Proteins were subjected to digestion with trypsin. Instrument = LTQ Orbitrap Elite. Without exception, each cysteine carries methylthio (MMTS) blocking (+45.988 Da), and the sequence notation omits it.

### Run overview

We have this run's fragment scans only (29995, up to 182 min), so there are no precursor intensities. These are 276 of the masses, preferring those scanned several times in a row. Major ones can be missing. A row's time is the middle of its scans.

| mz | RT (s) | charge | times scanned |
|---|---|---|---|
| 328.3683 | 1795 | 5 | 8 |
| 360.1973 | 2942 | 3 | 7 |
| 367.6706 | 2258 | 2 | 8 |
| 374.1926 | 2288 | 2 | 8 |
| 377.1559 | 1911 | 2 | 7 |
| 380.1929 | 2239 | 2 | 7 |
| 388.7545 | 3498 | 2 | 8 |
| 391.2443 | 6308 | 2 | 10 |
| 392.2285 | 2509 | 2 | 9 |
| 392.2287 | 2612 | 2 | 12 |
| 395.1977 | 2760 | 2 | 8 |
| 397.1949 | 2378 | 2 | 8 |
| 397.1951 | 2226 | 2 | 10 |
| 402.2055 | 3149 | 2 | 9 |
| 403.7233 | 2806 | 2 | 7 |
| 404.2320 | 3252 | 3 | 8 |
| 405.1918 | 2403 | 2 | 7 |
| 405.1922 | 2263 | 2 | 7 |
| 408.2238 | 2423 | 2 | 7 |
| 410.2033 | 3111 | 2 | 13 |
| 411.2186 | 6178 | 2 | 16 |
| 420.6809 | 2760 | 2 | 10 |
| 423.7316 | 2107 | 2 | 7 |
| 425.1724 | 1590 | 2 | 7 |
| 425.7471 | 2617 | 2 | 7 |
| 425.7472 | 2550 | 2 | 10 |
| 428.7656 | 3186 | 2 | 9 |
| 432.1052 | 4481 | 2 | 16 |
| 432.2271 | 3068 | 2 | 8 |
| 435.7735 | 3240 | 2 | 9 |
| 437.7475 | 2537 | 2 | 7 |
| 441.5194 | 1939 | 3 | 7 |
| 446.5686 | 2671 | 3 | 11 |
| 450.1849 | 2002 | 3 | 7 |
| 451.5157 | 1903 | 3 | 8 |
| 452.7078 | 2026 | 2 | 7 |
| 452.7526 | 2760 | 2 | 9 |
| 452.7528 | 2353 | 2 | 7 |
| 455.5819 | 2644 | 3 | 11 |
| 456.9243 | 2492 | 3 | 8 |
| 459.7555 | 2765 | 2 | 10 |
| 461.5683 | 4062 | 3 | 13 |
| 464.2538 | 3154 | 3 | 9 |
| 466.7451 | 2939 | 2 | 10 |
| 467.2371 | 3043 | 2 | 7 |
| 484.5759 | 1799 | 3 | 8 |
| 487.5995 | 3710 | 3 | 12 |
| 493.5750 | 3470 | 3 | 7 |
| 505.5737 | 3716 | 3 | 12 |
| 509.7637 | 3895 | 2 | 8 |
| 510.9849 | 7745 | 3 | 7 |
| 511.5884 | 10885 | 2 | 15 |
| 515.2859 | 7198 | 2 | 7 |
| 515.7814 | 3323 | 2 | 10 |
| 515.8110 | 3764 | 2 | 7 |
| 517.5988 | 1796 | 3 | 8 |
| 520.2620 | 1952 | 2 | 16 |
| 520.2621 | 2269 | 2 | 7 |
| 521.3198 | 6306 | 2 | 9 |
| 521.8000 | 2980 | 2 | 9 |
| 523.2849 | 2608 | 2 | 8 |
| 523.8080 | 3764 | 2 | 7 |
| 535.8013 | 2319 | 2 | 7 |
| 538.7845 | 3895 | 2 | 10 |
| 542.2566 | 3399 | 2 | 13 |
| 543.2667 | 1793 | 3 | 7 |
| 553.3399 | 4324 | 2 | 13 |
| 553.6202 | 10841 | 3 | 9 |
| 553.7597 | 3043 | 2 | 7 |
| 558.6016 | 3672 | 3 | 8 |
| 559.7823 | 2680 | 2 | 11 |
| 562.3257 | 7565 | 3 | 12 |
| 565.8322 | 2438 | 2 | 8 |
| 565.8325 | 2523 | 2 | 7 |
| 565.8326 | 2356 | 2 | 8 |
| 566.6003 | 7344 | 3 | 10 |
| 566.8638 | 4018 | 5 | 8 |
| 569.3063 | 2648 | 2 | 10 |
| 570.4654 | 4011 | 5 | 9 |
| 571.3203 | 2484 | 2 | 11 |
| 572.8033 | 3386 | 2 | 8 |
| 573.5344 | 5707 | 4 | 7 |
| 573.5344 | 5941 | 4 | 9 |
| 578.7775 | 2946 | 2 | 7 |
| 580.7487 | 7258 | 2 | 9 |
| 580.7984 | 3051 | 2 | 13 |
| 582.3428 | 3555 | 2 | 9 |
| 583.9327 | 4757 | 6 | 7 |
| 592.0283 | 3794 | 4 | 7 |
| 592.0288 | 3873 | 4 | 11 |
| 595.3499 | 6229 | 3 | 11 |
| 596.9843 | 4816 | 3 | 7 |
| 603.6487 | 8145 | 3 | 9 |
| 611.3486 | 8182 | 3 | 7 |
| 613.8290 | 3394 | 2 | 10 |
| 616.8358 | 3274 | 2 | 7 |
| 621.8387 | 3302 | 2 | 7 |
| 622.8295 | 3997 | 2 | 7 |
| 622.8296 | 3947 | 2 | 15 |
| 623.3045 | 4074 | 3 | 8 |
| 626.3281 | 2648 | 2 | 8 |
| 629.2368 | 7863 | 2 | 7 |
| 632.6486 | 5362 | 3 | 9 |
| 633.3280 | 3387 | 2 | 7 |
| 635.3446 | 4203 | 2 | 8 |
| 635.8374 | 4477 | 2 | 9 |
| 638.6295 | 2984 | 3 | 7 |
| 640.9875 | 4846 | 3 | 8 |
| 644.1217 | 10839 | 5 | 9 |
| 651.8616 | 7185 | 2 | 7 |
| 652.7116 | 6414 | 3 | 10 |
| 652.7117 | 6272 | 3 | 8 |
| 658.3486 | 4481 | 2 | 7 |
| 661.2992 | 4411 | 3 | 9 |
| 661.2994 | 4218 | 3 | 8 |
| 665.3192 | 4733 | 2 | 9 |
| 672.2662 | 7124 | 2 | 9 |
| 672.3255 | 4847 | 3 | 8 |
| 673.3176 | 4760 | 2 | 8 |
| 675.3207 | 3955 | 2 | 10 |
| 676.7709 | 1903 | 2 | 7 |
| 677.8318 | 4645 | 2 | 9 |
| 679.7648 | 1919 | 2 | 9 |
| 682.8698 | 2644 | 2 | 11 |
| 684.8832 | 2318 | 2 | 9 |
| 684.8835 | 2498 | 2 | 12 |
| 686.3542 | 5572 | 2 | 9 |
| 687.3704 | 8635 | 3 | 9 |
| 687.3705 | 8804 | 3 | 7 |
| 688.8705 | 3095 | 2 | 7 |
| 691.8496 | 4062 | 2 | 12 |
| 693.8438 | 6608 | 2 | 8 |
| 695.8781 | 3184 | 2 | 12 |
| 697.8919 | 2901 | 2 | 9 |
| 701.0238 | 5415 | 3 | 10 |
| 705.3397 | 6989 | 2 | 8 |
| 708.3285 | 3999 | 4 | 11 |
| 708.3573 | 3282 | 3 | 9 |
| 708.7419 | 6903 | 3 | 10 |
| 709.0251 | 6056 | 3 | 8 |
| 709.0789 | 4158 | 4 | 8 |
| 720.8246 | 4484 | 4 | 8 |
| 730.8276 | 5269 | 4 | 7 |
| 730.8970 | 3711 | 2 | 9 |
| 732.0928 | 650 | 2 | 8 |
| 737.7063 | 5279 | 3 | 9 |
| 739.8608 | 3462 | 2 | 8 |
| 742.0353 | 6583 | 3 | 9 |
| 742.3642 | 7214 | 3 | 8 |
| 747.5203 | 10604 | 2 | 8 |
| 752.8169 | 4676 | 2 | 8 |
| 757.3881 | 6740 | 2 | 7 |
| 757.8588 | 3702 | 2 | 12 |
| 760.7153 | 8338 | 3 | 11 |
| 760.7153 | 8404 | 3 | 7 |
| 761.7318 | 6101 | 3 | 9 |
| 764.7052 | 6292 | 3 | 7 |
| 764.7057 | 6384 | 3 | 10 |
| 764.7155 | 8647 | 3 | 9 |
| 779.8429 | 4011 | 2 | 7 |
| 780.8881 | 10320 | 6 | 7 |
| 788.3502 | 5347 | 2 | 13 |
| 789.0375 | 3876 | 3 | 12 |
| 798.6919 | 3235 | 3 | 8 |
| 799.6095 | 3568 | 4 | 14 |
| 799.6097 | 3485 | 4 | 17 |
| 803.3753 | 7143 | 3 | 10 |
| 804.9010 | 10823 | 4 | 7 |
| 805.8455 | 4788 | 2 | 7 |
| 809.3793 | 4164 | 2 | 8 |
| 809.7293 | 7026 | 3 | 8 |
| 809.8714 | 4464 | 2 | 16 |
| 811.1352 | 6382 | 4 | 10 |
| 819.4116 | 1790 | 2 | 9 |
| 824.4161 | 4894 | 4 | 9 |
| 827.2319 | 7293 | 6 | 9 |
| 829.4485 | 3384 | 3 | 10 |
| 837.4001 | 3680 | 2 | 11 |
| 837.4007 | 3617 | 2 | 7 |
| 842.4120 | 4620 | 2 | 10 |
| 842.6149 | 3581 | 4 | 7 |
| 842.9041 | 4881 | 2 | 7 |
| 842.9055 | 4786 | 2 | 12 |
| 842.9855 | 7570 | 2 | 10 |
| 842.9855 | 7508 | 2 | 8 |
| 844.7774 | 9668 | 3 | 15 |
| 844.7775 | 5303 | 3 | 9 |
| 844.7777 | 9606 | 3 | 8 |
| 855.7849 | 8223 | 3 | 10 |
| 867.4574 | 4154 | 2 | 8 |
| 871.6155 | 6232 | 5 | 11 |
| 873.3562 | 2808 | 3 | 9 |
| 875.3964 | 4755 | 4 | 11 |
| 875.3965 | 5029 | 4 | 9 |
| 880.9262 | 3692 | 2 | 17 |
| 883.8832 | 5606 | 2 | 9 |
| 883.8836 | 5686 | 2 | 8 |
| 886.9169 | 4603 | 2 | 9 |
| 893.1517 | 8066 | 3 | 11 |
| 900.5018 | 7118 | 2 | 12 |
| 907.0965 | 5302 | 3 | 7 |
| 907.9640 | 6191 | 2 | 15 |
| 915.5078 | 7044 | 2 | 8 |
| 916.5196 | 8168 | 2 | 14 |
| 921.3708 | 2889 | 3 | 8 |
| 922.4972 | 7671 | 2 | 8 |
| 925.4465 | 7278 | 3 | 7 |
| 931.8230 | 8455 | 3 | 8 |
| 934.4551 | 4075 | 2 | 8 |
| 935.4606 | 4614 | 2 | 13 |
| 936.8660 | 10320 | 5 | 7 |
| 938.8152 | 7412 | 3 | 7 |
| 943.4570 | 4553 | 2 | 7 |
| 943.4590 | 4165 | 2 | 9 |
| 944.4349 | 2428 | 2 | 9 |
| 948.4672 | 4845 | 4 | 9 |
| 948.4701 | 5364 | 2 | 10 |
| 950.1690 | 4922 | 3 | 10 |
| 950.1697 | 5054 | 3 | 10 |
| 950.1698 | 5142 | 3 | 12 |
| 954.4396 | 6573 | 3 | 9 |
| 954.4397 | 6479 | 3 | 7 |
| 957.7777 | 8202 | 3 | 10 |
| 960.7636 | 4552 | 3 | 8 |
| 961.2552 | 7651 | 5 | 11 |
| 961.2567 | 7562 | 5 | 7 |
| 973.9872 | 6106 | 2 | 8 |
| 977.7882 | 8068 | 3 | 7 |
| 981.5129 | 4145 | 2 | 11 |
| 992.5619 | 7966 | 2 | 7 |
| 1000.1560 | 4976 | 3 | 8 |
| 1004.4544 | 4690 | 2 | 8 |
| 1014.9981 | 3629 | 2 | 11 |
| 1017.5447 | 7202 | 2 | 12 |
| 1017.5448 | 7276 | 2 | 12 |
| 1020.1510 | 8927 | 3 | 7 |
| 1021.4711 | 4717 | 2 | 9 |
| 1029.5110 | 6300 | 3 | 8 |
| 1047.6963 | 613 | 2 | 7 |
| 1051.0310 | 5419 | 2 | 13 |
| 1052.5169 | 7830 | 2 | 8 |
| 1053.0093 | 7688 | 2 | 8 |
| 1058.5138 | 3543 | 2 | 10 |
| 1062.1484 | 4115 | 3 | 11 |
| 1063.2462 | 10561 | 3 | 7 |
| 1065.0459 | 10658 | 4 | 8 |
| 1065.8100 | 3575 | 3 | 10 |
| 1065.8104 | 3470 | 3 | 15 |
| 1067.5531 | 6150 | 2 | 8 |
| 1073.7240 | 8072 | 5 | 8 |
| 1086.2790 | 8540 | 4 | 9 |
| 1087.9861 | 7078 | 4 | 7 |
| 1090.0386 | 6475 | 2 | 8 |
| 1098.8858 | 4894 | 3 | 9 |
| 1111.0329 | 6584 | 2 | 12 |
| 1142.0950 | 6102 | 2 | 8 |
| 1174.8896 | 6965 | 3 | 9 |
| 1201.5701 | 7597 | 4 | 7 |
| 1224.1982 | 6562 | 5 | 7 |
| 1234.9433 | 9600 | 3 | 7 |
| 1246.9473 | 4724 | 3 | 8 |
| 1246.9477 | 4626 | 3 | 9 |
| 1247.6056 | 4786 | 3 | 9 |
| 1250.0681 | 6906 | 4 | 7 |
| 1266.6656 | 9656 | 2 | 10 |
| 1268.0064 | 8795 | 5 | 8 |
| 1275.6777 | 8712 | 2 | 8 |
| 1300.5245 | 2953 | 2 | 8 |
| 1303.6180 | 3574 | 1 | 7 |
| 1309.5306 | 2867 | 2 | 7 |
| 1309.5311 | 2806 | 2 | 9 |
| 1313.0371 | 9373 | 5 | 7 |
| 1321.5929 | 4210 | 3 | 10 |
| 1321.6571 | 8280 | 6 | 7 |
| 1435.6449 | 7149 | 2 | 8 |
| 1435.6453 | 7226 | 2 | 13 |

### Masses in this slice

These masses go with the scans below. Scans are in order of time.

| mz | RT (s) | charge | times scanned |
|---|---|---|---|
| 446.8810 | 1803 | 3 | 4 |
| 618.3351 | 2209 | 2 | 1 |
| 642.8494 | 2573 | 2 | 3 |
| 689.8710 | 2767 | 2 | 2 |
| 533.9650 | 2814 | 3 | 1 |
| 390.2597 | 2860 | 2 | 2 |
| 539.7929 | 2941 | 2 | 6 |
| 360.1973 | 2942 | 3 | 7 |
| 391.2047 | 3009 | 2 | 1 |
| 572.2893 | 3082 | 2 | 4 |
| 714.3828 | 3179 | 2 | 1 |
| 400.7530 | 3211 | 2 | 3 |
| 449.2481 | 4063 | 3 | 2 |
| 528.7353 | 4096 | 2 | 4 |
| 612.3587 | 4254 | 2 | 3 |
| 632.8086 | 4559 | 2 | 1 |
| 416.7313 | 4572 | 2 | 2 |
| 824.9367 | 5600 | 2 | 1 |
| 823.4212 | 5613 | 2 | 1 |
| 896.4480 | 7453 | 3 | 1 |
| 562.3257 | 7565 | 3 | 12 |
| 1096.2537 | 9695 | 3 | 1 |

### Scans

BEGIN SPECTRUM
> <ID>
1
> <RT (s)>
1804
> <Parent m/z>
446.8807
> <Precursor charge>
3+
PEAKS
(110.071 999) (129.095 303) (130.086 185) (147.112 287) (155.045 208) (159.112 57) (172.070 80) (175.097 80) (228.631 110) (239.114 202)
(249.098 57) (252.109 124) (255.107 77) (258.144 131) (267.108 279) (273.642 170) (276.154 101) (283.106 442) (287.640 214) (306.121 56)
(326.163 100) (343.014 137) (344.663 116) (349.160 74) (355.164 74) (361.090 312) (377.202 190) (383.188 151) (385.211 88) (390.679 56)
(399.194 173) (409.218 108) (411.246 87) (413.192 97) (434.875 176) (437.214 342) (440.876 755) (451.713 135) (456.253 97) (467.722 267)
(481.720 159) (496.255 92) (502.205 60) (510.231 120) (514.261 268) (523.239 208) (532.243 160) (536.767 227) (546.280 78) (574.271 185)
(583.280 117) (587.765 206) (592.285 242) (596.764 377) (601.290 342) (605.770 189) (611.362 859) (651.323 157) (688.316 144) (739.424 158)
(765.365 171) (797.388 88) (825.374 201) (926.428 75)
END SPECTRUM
Peak annotations: [(147.112, "y1 +K"), (276.154, "y2 +E"), (377.202, "y3 +T"), (514.261, "y4 +H"), (651.323, "y5 +H"), (326.163, "y5²⁺"), (765.365, "y6 +N"), (383.188, "y6²⁺"), (451.713, "y7²⁺ +H"), (536.767, "y9²⁺ +GL"), (601.290, "y10²⁺ +E"), (267.108, "b2 +HE"), (437.214, "b4 +GL"), (574.271, "b5 +H"), (287.640, "b5²⁺"), (688.316, "b6 +N"), (344.663, "b6²⁺"), (825.374, "b7 +H"), (413.192, "b7²⁺"), (481.720, "b8²⁺ +H"), (532.243, "b9²⁺ +T"), (596.764, "b10²⁺ +E"), (130.086, "y1-NH3"), (258.144, "y2-H2O"), (496.255, "y4-H2O"), (592.285, "y10-H2O²⁺"), (249.098, "b2-H2O"), (306.121, "b3-H2O"), (523.239, "b9-H2O²⁺"), (587.765, "b10-H2O²⁺"), (239.114, "a2"), (409.218, "a4"), (546.280, "a5"), (440.876, "p-H2O³⁺"), (252.109, "internal HN"), (110.071, "imm. H")]
Proposed peptide: HEGLHNHHTEK
Estimated probability: 0.99
Other possibilities: none found

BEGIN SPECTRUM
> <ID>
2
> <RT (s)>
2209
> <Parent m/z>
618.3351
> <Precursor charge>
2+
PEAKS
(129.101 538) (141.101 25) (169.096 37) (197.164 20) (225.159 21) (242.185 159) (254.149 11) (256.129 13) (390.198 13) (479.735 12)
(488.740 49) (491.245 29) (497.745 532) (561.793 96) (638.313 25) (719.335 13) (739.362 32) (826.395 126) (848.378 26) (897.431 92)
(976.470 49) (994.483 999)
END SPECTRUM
Peak annotations: [(390.198, "y3 +NEK"), (491.245, "y4 +T"), (638.313, "y5 +F"), (739.362, "y6 +T"), (826.395, "y7 +S"), (897.431, "y8 +A"), (994.483, "y9 +P"), (497.745, "y9²⁺"), (561.793, "y10²⁺ +K"), (242.185, "b2 +LK"), (129.101, "y1-H2O"), (976.470, "y9-H2O"), (488.740, "y9-H2O²⁺"), (225.159, "b2-NH3"), (141.101, "internal PA-CO"), (169.096, "internal PA"), (256.129, "internal PAS")]
Proposed peptide: LKPASTFTNEK
Estimated probability: 0.99
Other possibilities: none found

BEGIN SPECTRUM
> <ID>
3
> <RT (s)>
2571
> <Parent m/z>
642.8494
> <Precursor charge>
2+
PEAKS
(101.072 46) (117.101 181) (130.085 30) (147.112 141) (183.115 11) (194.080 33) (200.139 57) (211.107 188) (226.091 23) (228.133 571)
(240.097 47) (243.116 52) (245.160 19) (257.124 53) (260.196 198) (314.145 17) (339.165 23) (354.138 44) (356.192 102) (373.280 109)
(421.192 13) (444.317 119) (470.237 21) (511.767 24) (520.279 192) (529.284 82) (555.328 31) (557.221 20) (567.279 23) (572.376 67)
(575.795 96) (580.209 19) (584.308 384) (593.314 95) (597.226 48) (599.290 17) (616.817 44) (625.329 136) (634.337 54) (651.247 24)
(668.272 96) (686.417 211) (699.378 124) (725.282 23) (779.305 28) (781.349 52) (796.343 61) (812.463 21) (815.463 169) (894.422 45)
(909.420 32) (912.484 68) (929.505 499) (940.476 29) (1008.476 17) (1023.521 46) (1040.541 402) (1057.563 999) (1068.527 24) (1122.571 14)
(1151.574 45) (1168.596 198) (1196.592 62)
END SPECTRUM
Peak annotations: [(147.112, "y1 +K"), (260.196, "y2 +L"), (373.280, "y3 +L"), (444.317, "y4 +A"), (572.376, "y5 +Q"), (686.417, "y6 +N"), (815.463, "y7 +E"), (929.505, "y8 +N"), (1057.563, "y9 +Q"), (529.284, "y9²⁺"), (593.314, "y10²⁺ +Q"), (228.133, "b2 +VQ"), (356.192, "b3 +Q"), (470.237, "b4 +N"), (130.085, "y1-NH3"), (912.484, "y8-NH3"), (1040.541, "y9-NH3"), (520.279, "y9-H2O²⁺"), (1168.596, "y10-NH3"), (584.308, "y10-H2O²⁺"), (211.107, "b2-NH3"), (339.165, "b3-NH3"), (1008.476, "b9-NH3"), (200.139, "a2"), (634.337, "p-NH3²⁺"), (257.124, "internal QQ"), (314.145, "internal NQA"), (101.072, "imm. Q")]
Proposed peptide: VQQNENQALLK
Estimated probability: 0.99
Other possibilities: none found

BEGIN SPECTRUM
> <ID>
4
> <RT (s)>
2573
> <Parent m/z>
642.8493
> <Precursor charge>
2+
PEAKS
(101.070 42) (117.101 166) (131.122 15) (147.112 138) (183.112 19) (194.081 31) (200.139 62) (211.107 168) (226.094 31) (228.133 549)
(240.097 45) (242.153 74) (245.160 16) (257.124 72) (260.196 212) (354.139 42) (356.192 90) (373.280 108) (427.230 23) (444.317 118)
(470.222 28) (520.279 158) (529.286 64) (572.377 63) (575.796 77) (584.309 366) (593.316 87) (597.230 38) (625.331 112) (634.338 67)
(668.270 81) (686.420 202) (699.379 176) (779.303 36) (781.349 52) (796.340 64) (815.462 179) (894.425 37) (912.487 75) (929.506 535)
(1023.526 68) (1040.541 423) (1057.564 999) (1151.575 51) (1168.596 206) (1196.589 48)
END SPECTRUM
The same precursor as scan 3 and at about the same time. Shared peaks include scan 3's y4, y5, y6, y7, y8, y9, y9²⁺ and y10²⁺.
Peak annotations: [(147.112, "y1 +K"), (260.196, "y2 +L"), (373.280, "y3 +L"), (444.317, "y4 +A"), (572.377, "y5 +Q"), (686.420, "y6 +N"), (815.462, "y7 +E"), (929.506, "y8 +N"), (1057.564, "y9 +Q"), (529.286, "y9²⁺"), (593.316, "y10²⁺ +Q"), (228.133, "b2 +VQ"), (356.192, "b3 +Q"), (912.487, "y8-NH3"), (1040.541, "y9-NH3"), (520.279, "y9-H2O²⁺"), (1168.596, "y10-NH3"), (584.309, "y10-H2O²⁺"), (211.107, "b2-NH3"), (200.139, "a2"), (634.338, "p-NH3²⁺"), (257.124, "internal QQ"), (427.230, "internal NQAL"), (101.070, "imm. Q")]
Proposed peptide: VQQNENQALLK
Estimated probability: 0.99
Other possibilities: none found

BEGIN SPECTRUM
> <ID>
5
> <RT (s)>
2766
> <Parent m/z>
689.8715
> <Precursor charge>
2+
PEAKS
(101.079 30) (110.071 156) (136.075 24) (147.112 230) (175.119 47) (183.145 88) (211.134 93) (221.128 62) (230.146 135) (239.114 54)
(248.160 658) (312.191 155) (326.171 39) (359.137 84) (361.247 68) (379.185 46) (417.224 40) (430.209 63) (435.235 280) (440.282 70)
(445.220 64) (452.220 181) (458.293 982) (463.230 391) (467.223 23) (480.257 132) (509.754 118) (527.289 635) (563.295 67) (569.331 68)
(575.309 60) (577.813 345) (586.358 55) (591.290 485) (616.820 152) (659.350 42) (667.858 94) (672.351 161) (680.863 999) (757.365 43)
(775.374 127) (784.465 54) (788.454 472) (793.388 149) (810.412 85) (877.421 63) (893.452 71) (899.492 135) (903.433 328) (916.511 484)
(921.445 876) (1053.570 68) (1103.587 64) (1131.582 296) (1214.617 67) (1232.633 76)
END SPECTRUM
Peak annotations: [(147.112, "y1 +K"), (248.160, "y2 +T"), (361.247, "y3 +L"), (458.293, "y4 +P"), (586.358, "y5 +Q"), (788.454, "y7 +TT"), (916.511, "y8 +Q"), (1053.570, "y9 +H"), (527.289, "y9²⁺"), (577.813, "y10²⁺ +T"), (326.171, "b3 +(pyro)-QIT"), (463.230, "b4 +H"), (591.290, "b5 +Q"), (793.388, "b7 +TT"), (921.445, "b8 +Q"), (509.754, "b9²⁺ +P"), (1131.582, "b10 +L"), (1232.633, "b11 +T"), (616.820, "b11²⁺"), (569.331, "y5-NH3"), (899.492, "y8-NH3"), (445.220, "b4-H2O"), (775.374, "b7-H2O"), (903.433, "b8-H2O"), (452.220, "b8-H2O²⁺"), (1214.617, "b11-H2O"), (435.235, "a4"), (563.295, "a5"), (893.452, "a8"), (1103.587, "a10"), (680.863, "p-H2O²⁺"), (239.114, "internal TH"), (312.191, "internal PLT"), (480.257, "internal ITHQ"), (110.071, "imm. H")]
Proposed peptide: (pyro)-QITHQTTQPLTK
Estimated probability: 0.99
Other possibilities: none found

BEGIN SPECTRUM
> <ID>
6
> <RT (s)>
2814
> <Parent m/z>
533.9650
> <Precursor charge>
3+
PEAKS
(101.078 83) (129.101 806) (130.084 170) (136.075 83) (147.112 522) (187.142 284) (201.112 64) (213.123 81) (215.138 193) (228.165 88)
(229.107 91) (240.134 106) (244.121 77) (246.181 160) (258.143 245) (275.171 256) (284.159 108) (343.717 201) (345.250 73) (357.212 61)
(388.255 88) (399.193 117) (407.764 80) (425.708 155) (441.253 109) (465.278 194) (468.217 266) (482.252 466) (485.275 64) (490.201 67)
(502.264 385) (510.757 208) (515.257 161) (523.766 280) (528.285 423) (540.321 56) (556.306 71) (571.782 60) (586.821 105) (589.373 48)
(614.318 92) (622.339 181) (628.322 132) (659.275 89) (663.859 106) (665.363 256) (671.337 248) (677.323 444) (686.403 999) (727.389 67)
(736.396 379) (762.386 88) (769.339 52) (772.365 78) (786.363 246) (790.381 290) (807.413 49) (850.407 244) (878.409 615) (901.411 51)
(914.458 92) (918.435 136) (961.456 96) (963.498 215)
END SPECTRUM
Peak annotations: [(147.112, "y1 +K"), (246.181, "y2 +V"), (345.250, "y3 +V"), (589.373, "y5 +MI"), (343.717, "y6²⁺ +P"), (407.764, "y7²⁺ +K"), (465.278, "y8²⁺ +D"), (586.821, "y11²⁺ +GAD"), (622.339, "y12²⁺ +A"), (736.396, "y14²⁺ +VE"), (357.212, "b3 +KVE"), (485.275, "b5 +AG"), (556.306, "b6 +A"), (671.337, "b7 +D"), (786.363, "b8 +D"), (914.458, "b9 +K"), (571.782, "b11²⁺ +PM"), (628.322, "b12²⁺ +I"), (727.389, "b14²⁺ +VV"), (129.101, "y1-H2O"), (130.084, "y1-NH3"), (769.339, "b8-NH3"), (528.285, "p-NH3³⁺"), (441.253, "internal PMIV"), (540.321, "internal PMIVV")]
Proposed peptide: KVEAGADDKPMIVVK
Estimated probability: 0.99
Other possibilities: none found

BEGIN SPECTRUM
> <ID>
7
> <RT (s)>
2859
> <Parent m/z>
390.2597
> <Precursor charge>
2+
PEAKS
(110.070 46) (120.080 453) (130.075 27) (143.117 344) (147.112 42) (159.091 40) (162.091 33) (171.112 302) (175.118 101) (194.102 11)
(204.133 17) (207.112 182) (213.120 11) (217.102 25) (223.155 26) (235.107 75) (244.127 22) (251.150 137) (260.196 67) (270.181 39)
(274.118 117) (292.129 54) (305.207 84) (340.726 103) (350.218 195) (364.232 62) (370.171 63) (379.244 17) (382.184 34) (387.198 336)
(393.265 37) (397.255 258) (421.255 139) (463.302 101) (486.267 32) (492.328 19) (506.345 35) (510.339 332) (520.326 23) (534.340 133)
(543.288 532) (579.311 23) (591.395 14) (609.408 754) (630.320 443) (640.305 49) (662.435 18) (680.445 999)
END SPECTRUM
Peak annotations: [(147.112, "y1 +K"), (260.196, "y2 +L"), (397.255, "y3 +H"), (510.339, "y4 +L"), (609.408, "y5 +V"), (305.207, "y5²⁺"), (680.445, "y6 +A"), (340.726, "y6²⁺"), (171.112, "b2 +VA"), (270.181, "b3 +V"), (520.326, "b5 +LH"), (379.244, "y3-H2O"), (492.328, "y4-H2O"), (143.117, "a2"), (223.155, "internal LH-CO"), (251.150, "internal LH"), (350.218, "internal VLH"), (364.232, "internal LHL"), (421.255, "internal AVLH"), (463.302, "internal VLHL"), (110.070, "imm. H")]
Proposed peptide: VAVLHLK
Estimated probability: 0.99
Other possibilities: none found

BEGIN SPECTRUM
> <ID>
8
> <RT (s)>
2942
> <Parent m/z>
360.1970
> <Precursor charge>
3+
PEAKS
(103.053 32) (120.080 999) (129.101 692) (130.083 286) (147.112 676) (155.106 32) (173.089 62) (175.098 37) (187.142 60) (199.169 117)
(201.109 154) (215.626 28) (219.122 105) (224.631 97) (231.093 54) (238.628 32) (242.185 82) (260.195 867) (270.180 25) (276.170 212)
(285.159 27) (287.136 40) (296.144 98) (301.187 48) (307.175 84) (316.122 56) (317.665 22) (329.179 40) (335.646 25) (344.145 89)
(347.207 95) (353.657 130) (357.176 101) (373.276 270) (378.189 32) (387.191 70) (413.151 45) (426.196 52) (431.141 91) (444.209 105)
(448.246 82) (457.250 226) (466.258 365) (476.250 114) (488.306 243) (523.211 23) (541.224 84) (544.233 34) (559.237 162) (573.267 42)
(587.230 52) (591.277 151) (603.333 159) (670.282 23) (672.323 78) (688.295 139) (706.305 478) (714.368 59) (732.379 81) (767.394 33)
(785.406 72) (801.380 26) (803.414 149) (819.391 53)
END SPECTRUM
Peak annotations: [(147.112, "y1 +K"), (260.195, "y2 +I"), (373.276, "y3 +I"), (187.142, "y3²⁺"), (488.306, "y4 +D"), (603.333, "y5 +D"), (732.379, "y6 +E"), (803.414, "y7 +A"), (466.258, "y8²⁺ +K"), (276.170, "b2 +FK"), (347.207, "b3 +A"), (476.250, "b4 +E"), (238.628, "b4²⁺"), (591.277, "b5 +D"), (296.144, "b5²⁺"), (706.305, "b6 +D"), (353.657, "b6²⁺"), (819.391, "b7 +I"), (129.101, "y1-H2O"), (242.185, "y2-H2O"), (714.368, "y6-H2O"), (785.406, "y7-H2O"), (457.250, "y8-H2O²⁺"), (573.267, "b5-H2O"), (287.136, "b5-H2O²⁺"), (688.295, "b6-H2O"), (801.380, "b7-H2O"), (329.179, "internal KAE"), (344.145, "internal DDI"), (431.141, "internal AEDD"), (444.209, "internal KAED"), (120.080, "imm. F")]
Proposed peptide: FKAEDDIIK
Estimated probability: 0.99
Other possibilities: none found

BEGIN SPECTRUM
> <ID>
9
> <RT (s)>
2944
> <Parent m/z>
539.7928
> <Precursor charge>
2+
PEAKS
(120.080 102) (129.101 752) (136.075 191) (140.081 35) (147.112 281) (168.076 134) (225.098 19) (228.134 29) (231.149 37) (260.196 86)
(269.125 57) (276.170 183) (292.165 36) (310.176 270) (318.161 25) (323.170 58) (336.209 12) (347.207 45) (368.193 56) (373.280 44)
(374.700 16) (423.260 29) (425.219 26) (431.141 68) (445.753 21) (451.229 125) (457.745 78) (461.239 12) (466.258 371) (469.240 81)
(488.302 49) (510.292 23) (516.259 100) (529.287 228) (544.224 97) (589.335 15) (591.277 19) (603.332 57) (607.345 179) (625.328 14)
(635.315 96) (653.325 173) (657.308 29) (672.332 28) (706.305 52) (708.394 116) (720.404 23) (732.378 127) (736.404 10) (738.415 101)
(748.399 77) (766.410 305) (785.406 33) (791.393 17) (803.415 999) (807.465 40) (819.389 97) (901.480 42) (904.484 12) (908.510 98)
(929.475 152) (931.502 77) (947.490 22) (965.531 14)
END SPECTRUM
The same neutral mass as scan 8, at another charge and at about the same time. Shared peaks include scan 8's y1, y2, y3, y4, y5, y6, y7 and y8²⁺.
Peak annotations: [(147.112, "y1 +K"), (260.196, "y2 +I"), (373.280, "y3 +I"), (488.302, "y4 +D"), (603.332, "y5 +D"), (732.378, "y6 +E"), (803.415, "y7 +A"), (931.502, "y8 +K"), (466.258, "y8²⁺"), (276.170, "b2 +FK"), (347.207, "b3 +A"), (591.277, "b5 +ED"), (706.305, "b6 +D"), (819.389, "b7 +I"), (129.101, "y1-H2O"), (785.406, "y7-H2O"), (457.745, "y8-NH3²⁺"), (791.393, "a7"), (431.141, "internal AEDD"), (120.080, "imm. F")]
Proposed peptide: FKAEDDIIK
Estimated probability: 0.99
Other possibilities: none found

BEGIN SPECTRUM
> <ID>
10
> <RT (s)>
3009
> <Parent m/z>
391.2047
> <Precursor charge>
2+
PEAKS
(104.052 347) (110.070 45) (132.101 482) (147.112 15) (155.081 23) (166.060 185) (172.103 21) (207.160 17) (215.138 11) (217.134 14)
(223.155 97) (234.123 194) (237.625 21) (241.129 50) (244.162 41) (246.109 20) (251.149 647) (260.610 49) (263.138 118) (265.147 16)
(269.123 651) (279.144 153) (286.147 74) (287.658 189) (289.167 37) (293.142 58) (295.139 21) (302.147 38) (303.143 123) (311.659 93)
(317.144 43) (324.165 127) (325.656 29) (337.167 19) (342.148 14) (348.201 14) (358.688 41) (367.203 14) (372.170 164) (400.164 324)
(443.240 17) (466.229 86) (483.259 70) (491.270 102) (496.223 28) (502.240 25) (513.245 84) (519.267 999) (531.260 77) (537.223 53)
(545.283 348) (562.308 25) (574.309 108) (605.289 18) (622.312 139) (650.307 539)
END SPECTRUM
Peak annotations: [(132.101, "y1 +L"), (263.138, "y2 +M"), (531.260, "y5 +PGN"), (251.149, "b2 +IH"), (348.201, "b3 +P"), (519.267, "b5 +GN"), (650.307, "b6 +M"), (325.656, "b6²⁺"), (502.240, "b5-NH3"), (317.144, "b6-NH3²⁺"), (223.155, "a2"), (491.270, "a5"), (622.312, "a6"), (155.081, "internal PG"), (269.123, "internal PGN"), (400.164, "internal PGNM"), (104.052, "imm. M"), (110.070, "imm. H")]
Proposed peptide: IHPGNML
Estimated probability: 0.75
Other possibilities: none found

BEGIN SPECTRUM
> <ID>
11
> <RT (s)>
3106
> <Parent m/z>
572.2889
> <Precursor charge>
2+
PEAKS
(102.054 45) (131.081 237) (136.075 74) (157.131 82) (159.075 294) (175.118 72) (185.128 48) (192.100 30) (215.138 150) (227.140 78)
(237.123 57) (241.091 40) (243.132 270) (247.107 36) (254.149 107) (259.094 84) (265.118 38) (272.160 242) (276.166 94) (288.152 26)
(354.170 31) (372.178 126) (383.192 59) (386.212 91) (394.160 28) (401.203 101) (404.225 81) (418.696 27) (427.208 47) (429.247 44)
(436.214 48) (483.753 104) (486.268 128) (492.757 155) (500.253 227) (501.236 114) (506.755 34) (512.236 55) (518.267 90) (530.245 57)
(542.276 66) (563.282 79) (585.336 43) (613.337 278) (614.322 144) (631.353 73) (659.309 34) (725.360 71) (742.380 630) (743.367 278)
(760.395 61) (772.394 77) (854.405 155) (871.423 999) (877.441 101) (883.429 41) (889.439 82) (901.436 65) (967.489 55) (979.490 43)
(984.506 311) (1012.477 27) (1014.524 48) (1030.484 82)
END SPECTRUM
Peak annotations: [(175.118, "y1 +R"), (276.166, "y2 +T"), (404.225, "y3 +Q"), (501.236, "y4 +N(-nh3)"), (614.322, "y5 +L"), (743.367, "y6 +E"), (159.075, "b2 +SA"), (272.160, "b3 +L"), (401.203, "b4 +E"), (530.245, "b5 +E"), (386.212, "y3-H2O"), (725.360, "y6-H2O"), (854.405, "y7-H2O"), (967.489, "y8-H2O"), (254.149, "b3-H2O"), (383.192, "b4-H2O"), (512.236, "b5-H2O"), (131.081, "a2"), (563.282, "p-H2O²⁺"), (372.178, "internal LEE"), (102.054, "imm. E")]
Proposed peptide: SALEELN(-nh3)QTR
Estimated probability: 0.30
Other possibilities: none found

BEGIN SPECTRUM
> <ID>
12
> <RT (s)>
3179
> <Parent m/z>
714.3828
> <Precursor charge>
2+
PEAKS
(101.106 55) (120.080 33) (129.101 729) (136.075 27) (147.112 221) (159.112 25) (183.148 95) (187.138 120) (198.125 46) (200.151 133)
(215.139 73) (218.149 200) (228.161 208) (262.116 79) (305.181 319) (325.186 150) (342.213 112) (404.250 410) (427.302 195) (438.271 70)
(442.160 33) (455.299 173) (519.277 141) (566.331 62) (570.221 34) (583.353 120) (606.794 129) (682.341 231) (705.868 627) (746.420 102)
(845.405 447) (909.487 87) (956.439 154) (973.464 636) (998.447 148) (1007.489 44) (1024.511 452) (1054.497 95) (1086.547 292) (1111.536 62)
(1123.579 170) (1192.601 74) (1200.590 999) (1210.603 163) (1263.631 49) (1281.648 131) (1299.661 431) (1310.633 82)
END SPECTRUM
Peak annotations: [(147.112, "y1 +K"), (218.149, "y2 +A"), (305.181, "y3 +S"), (404.250, "y4 +V"), (519.277, "y5 +D"), (682.341, "y6 +Y"), (845.405, "y7 +Y"), (973.464, "y8 +Q"), (1086.547, "y9 +I"), (1200.590, "y10 +N"), (1299.661, "y11 +V"), (342.213, "b3 +KVN"), (455.299, "b4 +I"), (583.353, "b5 +Q"), (746.420, "b6 +Y"), (909.487, "b7 +Y"), (1024.511, "b8 +D"), (1123.579, "b9 +V"), (1210.603, "b10 +S"), (1281.648, "b11 +A"), (129.101, "y1-H2O"), (956.439, "y8-NH3"), (325.186, "b3-NH3"), (438.271, "b4-NH3"), (566.331, "b5-NH3"), (1007.489, "b8-NH3"), (1192.601, "b10-H2O"), (1263.631, "b11-H2O"), (101.106, "a1"), (427.302, "a4"), (705.868, "p-NH3²⁺"), (442.160, "internal YYD"), (570.221, "internal QYYD"), (136.075, "imm. Y")]
Proposed peptide: KVNIQYYDVSAK
Estimated probability: 0.99
Other possibilities: none found

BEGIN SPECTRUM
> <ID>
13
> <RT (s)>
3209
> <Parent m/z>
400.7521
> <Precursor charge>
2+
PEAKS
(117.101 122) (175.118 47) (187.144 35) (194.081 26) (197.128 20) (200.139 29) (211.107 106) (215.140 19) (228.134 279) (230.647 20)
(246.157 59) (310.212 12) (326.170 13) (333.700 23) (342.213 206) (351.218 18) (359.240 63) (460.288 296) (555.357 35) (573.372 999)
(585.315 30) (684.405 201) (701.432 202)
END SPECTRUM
Peak annotations: [(175.118, "y1 +R"), (246.157, "y2 +A"), (359.240, "y3 +L"), (460.288, "y4 +T"), (230.647, "y4²⁺"), (573.372, "y5 +L"), (701.432, "y6 +Q"), (351.218, "y6²⁺"), (228.134, "b2 +VQ"), (555.357, "b5 +LTL"), (342.213, "y3-NH3"), (684.405, "y6-NH3"), (211.107, "b2-NH3"), (200.139, "a2"), (187.144, "internal LT-CO"), (197.128, "internal LT-H2O"), (215.140, "internal LT")]
Proposed peptide: VQLTLAR
Estimated probability: 0.99
Other possibilities: none found

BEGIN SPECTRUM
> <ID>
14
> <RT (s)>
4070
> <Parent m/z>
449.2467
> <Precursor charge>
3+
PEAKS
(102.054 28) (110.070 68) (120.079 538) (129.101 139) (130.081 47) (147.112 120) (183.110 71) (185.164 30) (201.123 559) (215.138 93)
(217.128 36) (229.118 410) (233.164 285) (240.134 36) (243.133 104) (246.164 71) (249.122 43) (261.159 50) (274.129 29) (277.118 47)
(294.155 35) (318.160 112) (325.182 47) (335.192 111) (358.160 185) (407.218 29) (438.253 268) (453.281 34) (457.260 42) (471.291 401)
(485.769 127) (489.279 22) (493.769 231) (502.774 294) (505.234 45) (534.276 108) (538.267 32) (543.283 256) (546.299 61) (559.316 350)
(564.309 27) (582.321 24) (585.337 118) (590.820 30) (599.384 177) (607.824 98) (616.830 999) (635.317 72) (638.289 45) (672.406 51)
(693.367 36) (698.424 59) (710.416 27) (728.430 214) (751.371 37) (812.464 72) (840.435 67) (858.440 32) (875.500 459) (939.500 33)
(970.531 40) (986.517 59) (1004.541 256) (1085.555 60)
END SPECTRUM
Peak annotations: [(147.112, "y1 +K"), (471.291, "y4 +PQV"), (599.384, "y5 +K"), (728.430, "y6 +E"), (875.500, "y7 +F"), (438.253, "y7²⁺"), (1004.541, "y8 +E"), (502.774, "y8²⁺"), (559.316, "y9²⁺ +L"), (616.830, "y10²⁺ +D"), (229.118, "b2 +ID"), (129.101, "y1-H2O"), (453.281, "y4-H2O"), (710.416, "y6-H2O"), (493.769, "y8-H2O²⁺"), (607.824, "y10-H2O²⁺"), (201.123, "a2"), (215.138, "internal LE-CO"), (243.133, "internal LE"), (249.122, "internal EF-CO"), (277.118, "internal EF"), (358.160, "internal DLE"), (102.054, "imm. E"), (120.079, "imm. F")]
Proposed peptide: IDLEFEKPQVK
Estimated probability: 0.90
Other possibilities: none found

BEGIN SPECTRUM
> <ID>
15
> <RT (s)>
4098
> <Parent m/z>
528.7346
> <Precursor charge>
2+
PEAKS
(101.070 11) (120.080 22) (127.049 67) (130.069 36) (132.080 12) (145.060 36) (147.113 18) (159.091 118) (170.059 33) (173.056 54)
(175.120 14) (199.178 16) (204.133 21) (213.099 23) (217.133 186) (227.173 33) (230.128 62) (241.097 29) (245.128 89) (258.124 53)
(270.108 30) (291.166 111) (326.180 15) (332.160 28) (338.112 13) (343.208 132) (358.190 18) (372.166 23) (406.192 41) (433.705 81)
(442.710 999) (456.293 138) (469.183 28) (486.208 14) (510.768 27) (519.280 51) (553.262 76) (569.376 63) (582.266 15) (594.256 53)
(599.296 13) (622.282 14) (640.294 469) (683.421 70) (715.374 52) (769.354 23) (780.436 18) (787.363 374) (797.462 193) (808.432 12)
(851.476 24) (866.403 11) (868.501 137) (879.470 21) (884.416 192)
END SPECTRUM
Peak annotations: [(147.113, "y1 +K"), (204.133, "y2 +G"), (291.166, "y3 +S"), (406.192, "y4 +D"), (553.262, "y5 +F"), (640.294, "y6 +S"), (787.363, "y7 +F"), (884.416, "y8 +P"), (442.710, "y8²⁺"), (173.056, "b2 +GD"), (270.108, "b3 +P"), (622.282, "y6-H2O"), (769.354, "y7-H2O"), (866.403, "y8-H2O"), (433.705, "y8-H2O²⁺"), (145.060, "a2"), (217.133, "internal PF-CO"), (245.128, "internal PF"), (332.160, "internal PFS"), (594.256, "internal PFSFD"), (120.080, "imm. F")]
Proposed peptide: GDPFSFDSGK
Estimated probability: 0.99
Other possibilities: none found

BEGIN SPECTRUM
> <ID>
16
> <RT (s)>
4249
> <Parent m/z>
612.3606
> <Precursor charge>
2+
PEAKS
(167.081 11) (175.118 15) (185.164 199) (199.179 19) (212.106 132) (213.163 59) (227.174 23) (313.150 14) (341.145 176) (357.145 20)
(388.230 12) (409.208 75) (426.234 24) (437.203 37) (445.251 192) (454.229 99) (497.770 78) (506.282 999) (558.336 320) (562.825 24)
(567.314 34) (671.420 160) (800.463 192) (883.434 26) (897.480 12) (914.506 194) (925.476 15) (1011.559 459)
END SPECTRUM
Peak annotations: [(175.118, "y1 +R"), (388.230, "y3 +NV"), (445.251, "y4 +G"), (558.336, "y5 +I"), (671.420, "y6 +I"), (800.463, "y7 +E"), (914.506, "y8 +N"), (1011.559, "y9 +P"), (506.282, "y9²⁺"), (562.825, "y10²⁺ +I"), (897.480, "y8-NH3"), (497.770, "y9-NH3²⁺"), (185.164, "a2"), (199.179, "internal II-CO"), (227.174, "internal II"), (341.145, "internal PNE"), (454.229, "internal IPNE"), (567.314, "internal PNEII")]
Proposed peptide: VIPNEIIGNVR
Estimated probability: 0.99
Other possibilities: none found

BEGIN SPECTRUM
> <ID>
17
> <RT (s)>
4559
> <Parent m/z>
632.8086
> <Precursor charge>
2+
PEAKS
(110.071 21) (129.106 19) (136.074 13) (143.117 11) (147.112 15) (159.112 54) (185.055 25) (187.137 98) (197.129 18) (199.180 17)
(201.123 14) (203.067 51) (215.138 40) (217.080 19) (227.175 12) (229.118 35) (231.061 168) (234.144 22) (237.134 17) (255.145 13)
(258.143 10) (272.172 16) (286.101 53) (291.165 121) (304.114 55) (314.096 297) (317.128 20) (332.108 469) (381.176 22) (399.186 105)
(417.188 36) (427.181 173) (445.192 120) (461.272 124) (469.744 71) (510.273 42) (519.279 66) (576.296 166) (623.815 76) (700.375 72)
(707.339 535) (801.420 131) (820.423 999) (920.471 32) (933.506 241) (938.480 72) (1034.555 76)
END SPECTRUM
Peak annotations: [(147.112, "y1 +K"), (234.144, "y2 +S"), (291.165, "y3 +G"), (461.272, "y5 +GI"), (576.296, "y6 +D"), (707.339, "y7 +M"), (820.423, "y8 +I"), (933.506, "y9 +I"), (1034.555, "y10 +T"), (231.061, "b2 +DD"), (332.108, "b3 +T"), (445.192, "b4 +I"), (314.096, "b3-H2O"), (427.181, "b4-H2O"), (203.067, "a2"), (304.114, "a3"), (197.129, "internal TI-H2O"), (199.180, "internal II-CO"), (215.138, "internal TI"), (217.080, "internal DT"), (227.175, "internal II"), (258.143, "internal IGS")]
Proposed peptide: DDTIIMDGIGSK
Estimated probability: 0.99
Other possibilities: none found

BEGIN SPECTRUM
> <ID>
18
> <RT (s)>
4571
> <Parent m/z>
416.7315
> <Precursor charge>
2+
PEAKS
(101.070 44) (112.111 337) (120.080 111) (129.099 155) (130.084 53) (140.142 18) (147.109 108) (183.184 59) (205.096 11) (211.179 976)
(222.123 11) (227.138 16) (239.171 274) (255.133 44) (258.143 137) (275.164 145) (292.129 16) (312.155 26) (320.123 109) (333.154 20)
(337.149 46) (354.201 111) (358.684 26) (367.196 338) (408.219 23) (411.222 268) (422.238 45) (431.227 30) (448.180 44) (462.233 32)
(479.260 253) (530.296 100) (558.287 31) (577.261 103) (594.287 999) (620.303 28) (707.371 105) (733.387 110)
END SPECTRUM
Peak annotations: [(422.238, "y3 +FQK"), (479.260, "y4 +G"), (594.287, "y5 +D"), (707.371, "y6 +L"), (354.201, "b3 +(+26)-VLD"), (411.222, "b4 +G"), (558.287, "b5 +F"), (130.084, "y1-NH3"), (258.143, "y2-NH3"), (462.233, "y4-NH3"), (577.261, "y5-NH3"), (211.179, "a2"), (530.296, "a5"), (408.219, "p-NH3²⁺"), (205.096, "internal GF"), (320.123, "internal DGF"), (333.154, "internal GFQ"), (448.180, "internal DGFQ"), (101.070, "imm. Q"), (120.080, "imm. F")]
Proposed peptide: (+26)-VLDGFQK
Estimated probability: 0.80
Other possibilities: none found

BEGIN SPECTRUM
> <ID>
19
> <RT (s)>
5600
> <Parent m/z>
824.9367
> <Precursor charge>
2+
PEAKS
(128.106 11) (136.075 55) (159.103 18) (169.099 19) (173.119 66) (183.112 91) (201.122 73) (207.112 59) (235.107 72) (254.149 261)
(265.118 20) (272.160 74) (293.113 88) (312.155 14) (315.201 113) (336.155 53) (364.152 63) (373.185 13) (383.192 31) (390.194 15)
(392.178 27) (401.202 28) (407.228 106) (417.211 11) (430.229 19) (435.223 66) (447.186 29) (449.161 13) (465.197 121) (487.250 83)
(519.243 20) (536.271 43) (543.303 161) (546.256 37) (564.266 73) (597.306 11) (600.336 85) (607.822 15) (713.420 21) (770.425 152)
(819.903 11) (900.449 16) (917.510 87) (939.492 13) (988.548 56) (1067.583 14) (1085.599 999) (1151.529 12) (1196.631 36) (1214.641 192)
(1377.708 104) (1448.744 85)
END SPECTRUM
Peak annotations: [(315.201, "y3 +PAK"), (430.229, "y4 +D"), (487.250, "y5 +G"), (600.336, "y6 +I"), (713.420, "y7 +I"), (917.510, "y9 +FG"), (988.548, "y10 +A"), (1085.599, "y11 +P"), (543.303, "y11²⁺"), (1214.641, "y12 +E"), (607.822, "y12²⁺"), (1377.708, "y13 +Y"), (1448.744, "y14 +A"), (201.122, "b2 +VT"), (272.160, "b3 +A"), (435.223, "b4 +Y"), (564.266, "b5 +E"), (1067.583, "y11-H2O"), (1196.631, "y12-H2O"), (183.112, "b2-H2O"), (254.149, "b3-H2O"), (417.211, "b4-H2O"), (546.256, "b5-H2O"), (407.228, "a4"), (536.271, "a5"), (169.099, "internal PA"), (207.112, "internal AY-CO"), (235.107, "internal AY"), (265.118, "internal YE-CO"), (293.113, "internal YE"), (336.155, "internal TAY"), (364.152, "internal AYE"), (373.185, "internal PAFG"), (383.192, "internal IGDP"), (465.197, "internal TAYE"), (136.075, "imm. Y")]
Proposed peptide: VTAYEPAFGIIGDPAK
Estimated probability: 0.99
Other possibilities: none found

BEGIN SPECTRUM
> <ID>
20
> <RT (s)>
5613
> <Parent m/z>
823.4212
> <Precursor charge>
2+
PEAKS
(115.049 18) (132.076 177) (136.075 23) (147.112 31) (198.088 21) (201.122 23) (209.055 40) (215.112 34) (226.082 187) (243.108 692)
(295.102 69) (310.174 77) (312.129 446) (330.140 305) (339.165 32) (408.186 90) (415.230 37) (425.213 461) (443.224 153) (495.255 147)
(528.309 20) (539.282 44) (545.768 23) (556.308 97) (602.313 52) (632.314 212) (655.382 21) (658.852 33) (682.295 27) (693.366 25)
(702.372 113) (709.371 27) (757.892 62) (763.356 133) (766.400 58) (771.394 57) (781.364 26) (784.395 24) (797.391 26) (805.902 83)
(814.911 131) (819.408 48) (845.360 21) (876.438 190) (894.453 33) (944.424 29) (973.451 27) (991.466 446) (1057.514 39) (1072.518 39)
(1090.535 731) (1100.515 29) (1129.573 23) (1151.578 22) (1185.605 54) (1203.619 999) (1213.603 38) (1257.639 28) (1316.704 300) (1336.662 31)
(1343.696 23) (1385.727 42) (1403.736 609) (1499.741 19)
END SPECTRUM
Peak annotations: [(147.112, "y1 +K"), (310.174, "y2 +Y"), (495.255, "y4 +GQ"), (632.314, "y5 +H"), (763.356, "y6 +M"), (876.438, "y7 +L"), (991.466, "y8 +D"), (1090.535, "y9 +V"), (545.768, "y9²⁺"), (1203.619, "y10 +I"), (602.313, "y10²⁺"), (1316.704, "y11 +I"), (658.852, "y11²⁺"), (1403.736, "y12 +S"), (702.372, "y12²⁺"), (766.400, "y13²⁺ +Q"), (243.108, "b2 +NQ"), (330.140, "b3 +S"), (443.224, "b4 +I"), (556.308, "b5 +I"), (655.382, "b6 +V"), (1151.578, "b10"), (1336.662, "b12 +GQ"), (1499.741, "b13 +Y"), (973.451, "y8-H2O"), (1072.518, "y9-H2O"), (1185.605, "y10-H2O"), (1385.727, "y12-H2O"), (693.366, "y12-H2O²⁺"), (757.892, "y13-NH3²⁺"), (226.082, "b2-NH3"), (312.129, "b3-H2O"), (425.213, "b4-H2O"), (539.282, "b5-NH3"), (215.112, "a2"), (415.230, "a4"), (528.309, "a5"), (814.911, "p-NH3²⁺"), (201.122, "internal SI"), (136.075, "imm. Y")]
Proposed peptide: NQSIIVDLMHGQYK
Estimated probability: 0.99
Other possibilities: none found

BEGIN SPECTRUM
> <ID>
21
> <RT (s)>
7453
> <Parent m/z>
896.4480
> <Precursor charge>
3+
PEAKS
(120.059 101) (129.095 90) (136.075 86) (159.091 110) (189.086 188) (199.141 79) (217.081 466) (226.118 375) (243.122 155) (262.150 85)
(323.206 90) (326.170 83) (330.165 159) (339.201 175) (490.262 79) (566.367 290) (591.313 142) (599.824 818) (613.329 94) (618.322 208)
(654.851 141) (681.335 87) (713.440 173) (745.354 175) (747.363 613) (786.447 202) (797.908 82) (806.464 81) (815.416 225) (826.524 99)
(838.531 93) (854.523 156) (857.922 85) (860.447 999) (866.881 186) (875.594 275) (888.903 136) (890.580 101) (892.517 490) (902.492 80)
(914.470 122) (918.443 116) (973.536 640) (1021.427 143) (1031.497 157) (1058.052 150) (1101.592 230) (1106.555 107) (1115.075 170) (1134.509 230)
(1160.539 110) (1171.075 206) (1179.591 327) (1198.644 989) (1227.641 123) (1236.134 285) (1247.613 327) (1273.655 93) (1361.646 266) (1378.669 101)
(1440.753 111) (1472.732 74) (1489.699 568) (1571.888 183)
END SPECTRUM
Peak annotations: [(262.150, "y2 +SR"), (490.262, "y4 +EV"), (618.322, "y5 +Q"), (747.363, "y6 +E"), (860.447, "y7 +I"), (973.536, "y8 +I"), (1101.592, "y9 +Q"), (1198.644, "y10 +P"), (599.824, "y10²⁺"), (1440.753, "y12 +NQ"), (902.492, "y15²⁺ +HLI"), (1115.075, "y18²⁺ +DYF"), (1179.591, "y19²⁺ +E"), (1236.134, "y20²⁺ +I"), (217.081, "b2 +SE"), (330.165, "b3 +I"), (1021.427, "b8"), (1134.509, "b9 +L"), (1247.613, "b10 +I"), (1361.646, "b11 +N"), (681.335, "b11²⁺"), (1489.699, "b12 +Q"), (745.354, "b12²⁺"), (857.922, "b14²⁺ +PQ"), (591.313, "y10-NH3²⁺"), (654.851, "y11-H2O²⁺"), (1106.555, "y18-NH3²⁺"), (1171.075, "y19-NH3²⁺"), (1227.641, "y20-NH3²⁺"), (189.086, "a2"), (226.118, "internal QP"), (339.201, "internal PQI"), (136.075, "imm. Y")]
Proposed peptide: SEIEDYFHLINQPQIIEQEVSR
Estimated probability: 0.99
Other possibilities: none found

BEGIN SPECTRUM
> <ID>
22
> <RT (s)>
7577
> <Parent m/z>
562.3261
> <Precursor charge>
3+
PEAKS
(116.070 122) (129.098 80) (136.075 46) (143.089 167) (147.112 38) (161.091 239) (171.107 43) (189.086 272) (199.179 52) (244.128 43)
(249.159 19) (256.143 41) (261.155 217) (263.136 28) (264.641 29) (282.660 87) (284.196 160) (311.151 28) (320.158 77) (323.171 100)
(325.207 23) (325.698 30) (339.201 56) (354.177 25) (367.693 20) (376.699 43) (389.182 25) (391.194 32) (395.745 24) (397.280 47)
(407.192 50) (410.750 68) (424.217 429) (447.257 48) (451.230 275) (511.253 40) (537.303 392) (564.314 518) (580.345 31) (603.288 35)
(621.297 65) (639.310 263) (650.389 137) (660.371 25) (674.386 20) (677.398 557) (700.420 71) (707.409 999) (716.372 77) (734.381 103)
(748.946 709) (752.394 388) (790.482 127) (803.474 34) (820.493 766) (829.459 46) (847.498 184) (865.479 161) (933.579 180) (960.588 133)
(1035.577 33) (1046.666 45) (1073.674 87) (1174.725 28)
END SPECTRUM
Peak annotations: [(147.112, "y1 +K"), (261.155, "y2 +N"), (424.217, "y3 +Y"), (537.303, "y4 +I"), (650.389, "y5 +I"), (325.698, "y5²⁺"), (707.409, "y6 +G"), (820.493, "y7 +L"), (410.750, "y7²⁺"), (933.579, "y8 +I"), (1046.666, "y9 +L"), (1174.725, "y10 +Q"), (700.420, "y12²⁺ +PQ"), (748.946, "y13²⁺ +P"), (189.086, "b2 +ST"), (511.253, "b5 +PPQ"), (639.310, "b6 +Q"), (752.394, "b7 +L"), (865.479, "b8 +I"), (1035.577, "b10 +LG"), (244.128, "y2-NH3"), (407.192, "y3-NH3"), (803.474, "y7-NH3"), (621.297, "b6-H2O"), (734.381, "b7-H2O"), (161.091, "a2"), (284.196, "internal ILG"), (323.171, "internal PPQ"), (354.177, "internal PQQ"), (397.280, "internal LILG"), (447.257, "internal GIIY"), (451.230, "internal PPQQ"), (564.314, "internal PPQQL"), (580.345, "internal PQQLI"), (677.398, "internal PPQQLI"), (136.075, "imm. Y")]
Proposed peptide: STPPQQLILGIIYNK
Estimated probability: 0.99
Other possibilities: none found

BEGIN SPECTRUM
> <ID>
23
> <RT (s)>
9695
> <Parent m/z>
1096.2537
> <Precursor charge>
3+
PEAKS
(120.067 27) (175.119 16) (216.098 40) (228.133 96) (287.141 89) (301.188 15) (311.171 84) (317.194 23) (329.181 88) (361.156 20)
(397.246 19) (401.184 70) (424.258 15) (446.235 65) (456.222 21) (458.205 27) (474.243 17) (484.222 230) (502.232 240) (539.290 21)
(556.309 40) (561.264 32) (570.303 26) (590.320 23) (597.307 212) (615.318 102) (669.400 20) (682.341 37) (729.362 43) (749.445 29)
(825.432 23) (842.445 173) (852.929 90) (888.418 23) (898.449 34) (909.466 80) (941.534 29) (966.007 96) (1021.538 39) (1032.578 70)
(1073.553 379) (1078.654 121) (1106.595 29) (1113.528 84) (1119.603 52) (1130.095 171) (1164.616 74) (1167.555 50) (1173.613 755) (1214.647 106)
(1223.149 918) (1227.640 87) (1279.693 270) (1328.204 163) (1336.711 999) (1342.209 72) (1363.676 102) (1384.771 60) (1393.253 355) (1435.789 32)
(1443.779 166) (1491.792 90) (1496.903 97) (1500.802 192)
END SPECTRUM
Peak annotations: [(175.119, "y1 +R"), (317.194, "y3 +AA"), (446.235, "y4 +E"), (561.264, "y5 +D"), (898.449, "y8 +SHI"), (1113.528, "y10 +SQ"), (1363.676, "y12 +HL"), (682.341, "y12²⁺"), (852.929, "y15²⁺ +NNI"), (909.466, "y16²⁺ +L"), (966.007, "y17²⁺ +L"), (1073.553, "y19²⁺ +SQ"), (1130.095, "y20²⁺ +L"), (1173.613, "y21²⁺ +S"), (1223.149, "y22²⁺ +V"), (1279.693, "y23²⁺ +I"), (1336.711, "y24²⁺ +N"), (1393.253, "y25²⁺ +I"), (1443.779, "y26²⁺ +T"), (1500.802, "y27²⁺ +N"), (287.141, "b2 +(ac)-MI"), (401.184, "b3 +N"), (502.232, "b4 +T"), (615.318, "b5 +I"), (729.362, "b6 +N"), (842.445, "b7 +I"), (1164.616, "y21-H2O²⁺"), (1214.647, "y22-NH3²⁺"), (1328.204, "y24-NH3²⁺"), (1491.792, "y27-H2O²⁺"), (484.222, "b4-H2O"), (597.307, "b5-H2O"), (216.098, "internal NT"), (228.133, "internal IN"), (311.171, "internal INT-H2O"), (329.181, "internal INT")]
Proposed peptide: (ac)-MINTINIVSLSQLLNNIHLSQSHIDEAAR
Estimated probability: 0.90
Other possibilities: none found

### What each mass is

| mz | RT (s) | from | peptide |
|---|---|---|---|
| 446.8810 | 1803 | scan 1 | HEGLHNHHTEK |
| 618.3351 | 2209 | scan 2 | LKPASTFTNEK |
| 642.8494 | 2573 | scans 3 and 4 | VQQNENQALLK |
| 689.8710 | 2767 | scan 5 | (pyro)-QITHQTTQPLTK |
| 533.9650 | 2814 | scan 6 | KVEAGADDKPMIVVK |
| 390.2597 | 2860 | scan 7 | VAVLHLK |
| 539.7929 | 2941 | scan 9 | FKAEDDIIK |
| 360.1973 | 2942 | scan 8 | FKAEDDIIK |
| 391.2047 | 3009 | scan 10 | IHPGNML (uncertain) |
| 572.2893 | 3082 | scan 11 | SALEELN(-nh3)QTR (only a guess) |
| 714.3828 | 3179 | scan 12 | KVNIQYYDVSAK |
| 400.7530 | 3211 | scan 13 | VQLTLAR |
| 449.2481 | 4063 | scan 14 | IDLEFEKPQVK |
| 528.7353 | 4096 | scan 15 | GDPFSFDSGK |
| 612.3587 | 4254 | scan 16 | VIPNEIIGNVR |
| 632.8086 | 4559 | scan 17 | DDTIIMDGIGSK |
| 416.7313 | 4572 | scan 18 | (+26)-VLDGFQK (uncertain) |
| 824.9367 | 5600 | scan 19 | VTAYEPAFGIIGDPAK |
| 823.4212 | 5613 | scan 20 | NQSIIVDLMHGQYK |
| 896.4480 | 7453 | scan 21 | SEIEDYFHLINQPQIIEQEVSR |
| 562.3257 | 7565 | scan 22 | STPPQQLILGIIYNK |
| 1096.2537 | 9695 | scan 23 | (ac)-MINTINIVSLSQLLNNIHLSQSHIDEAAR |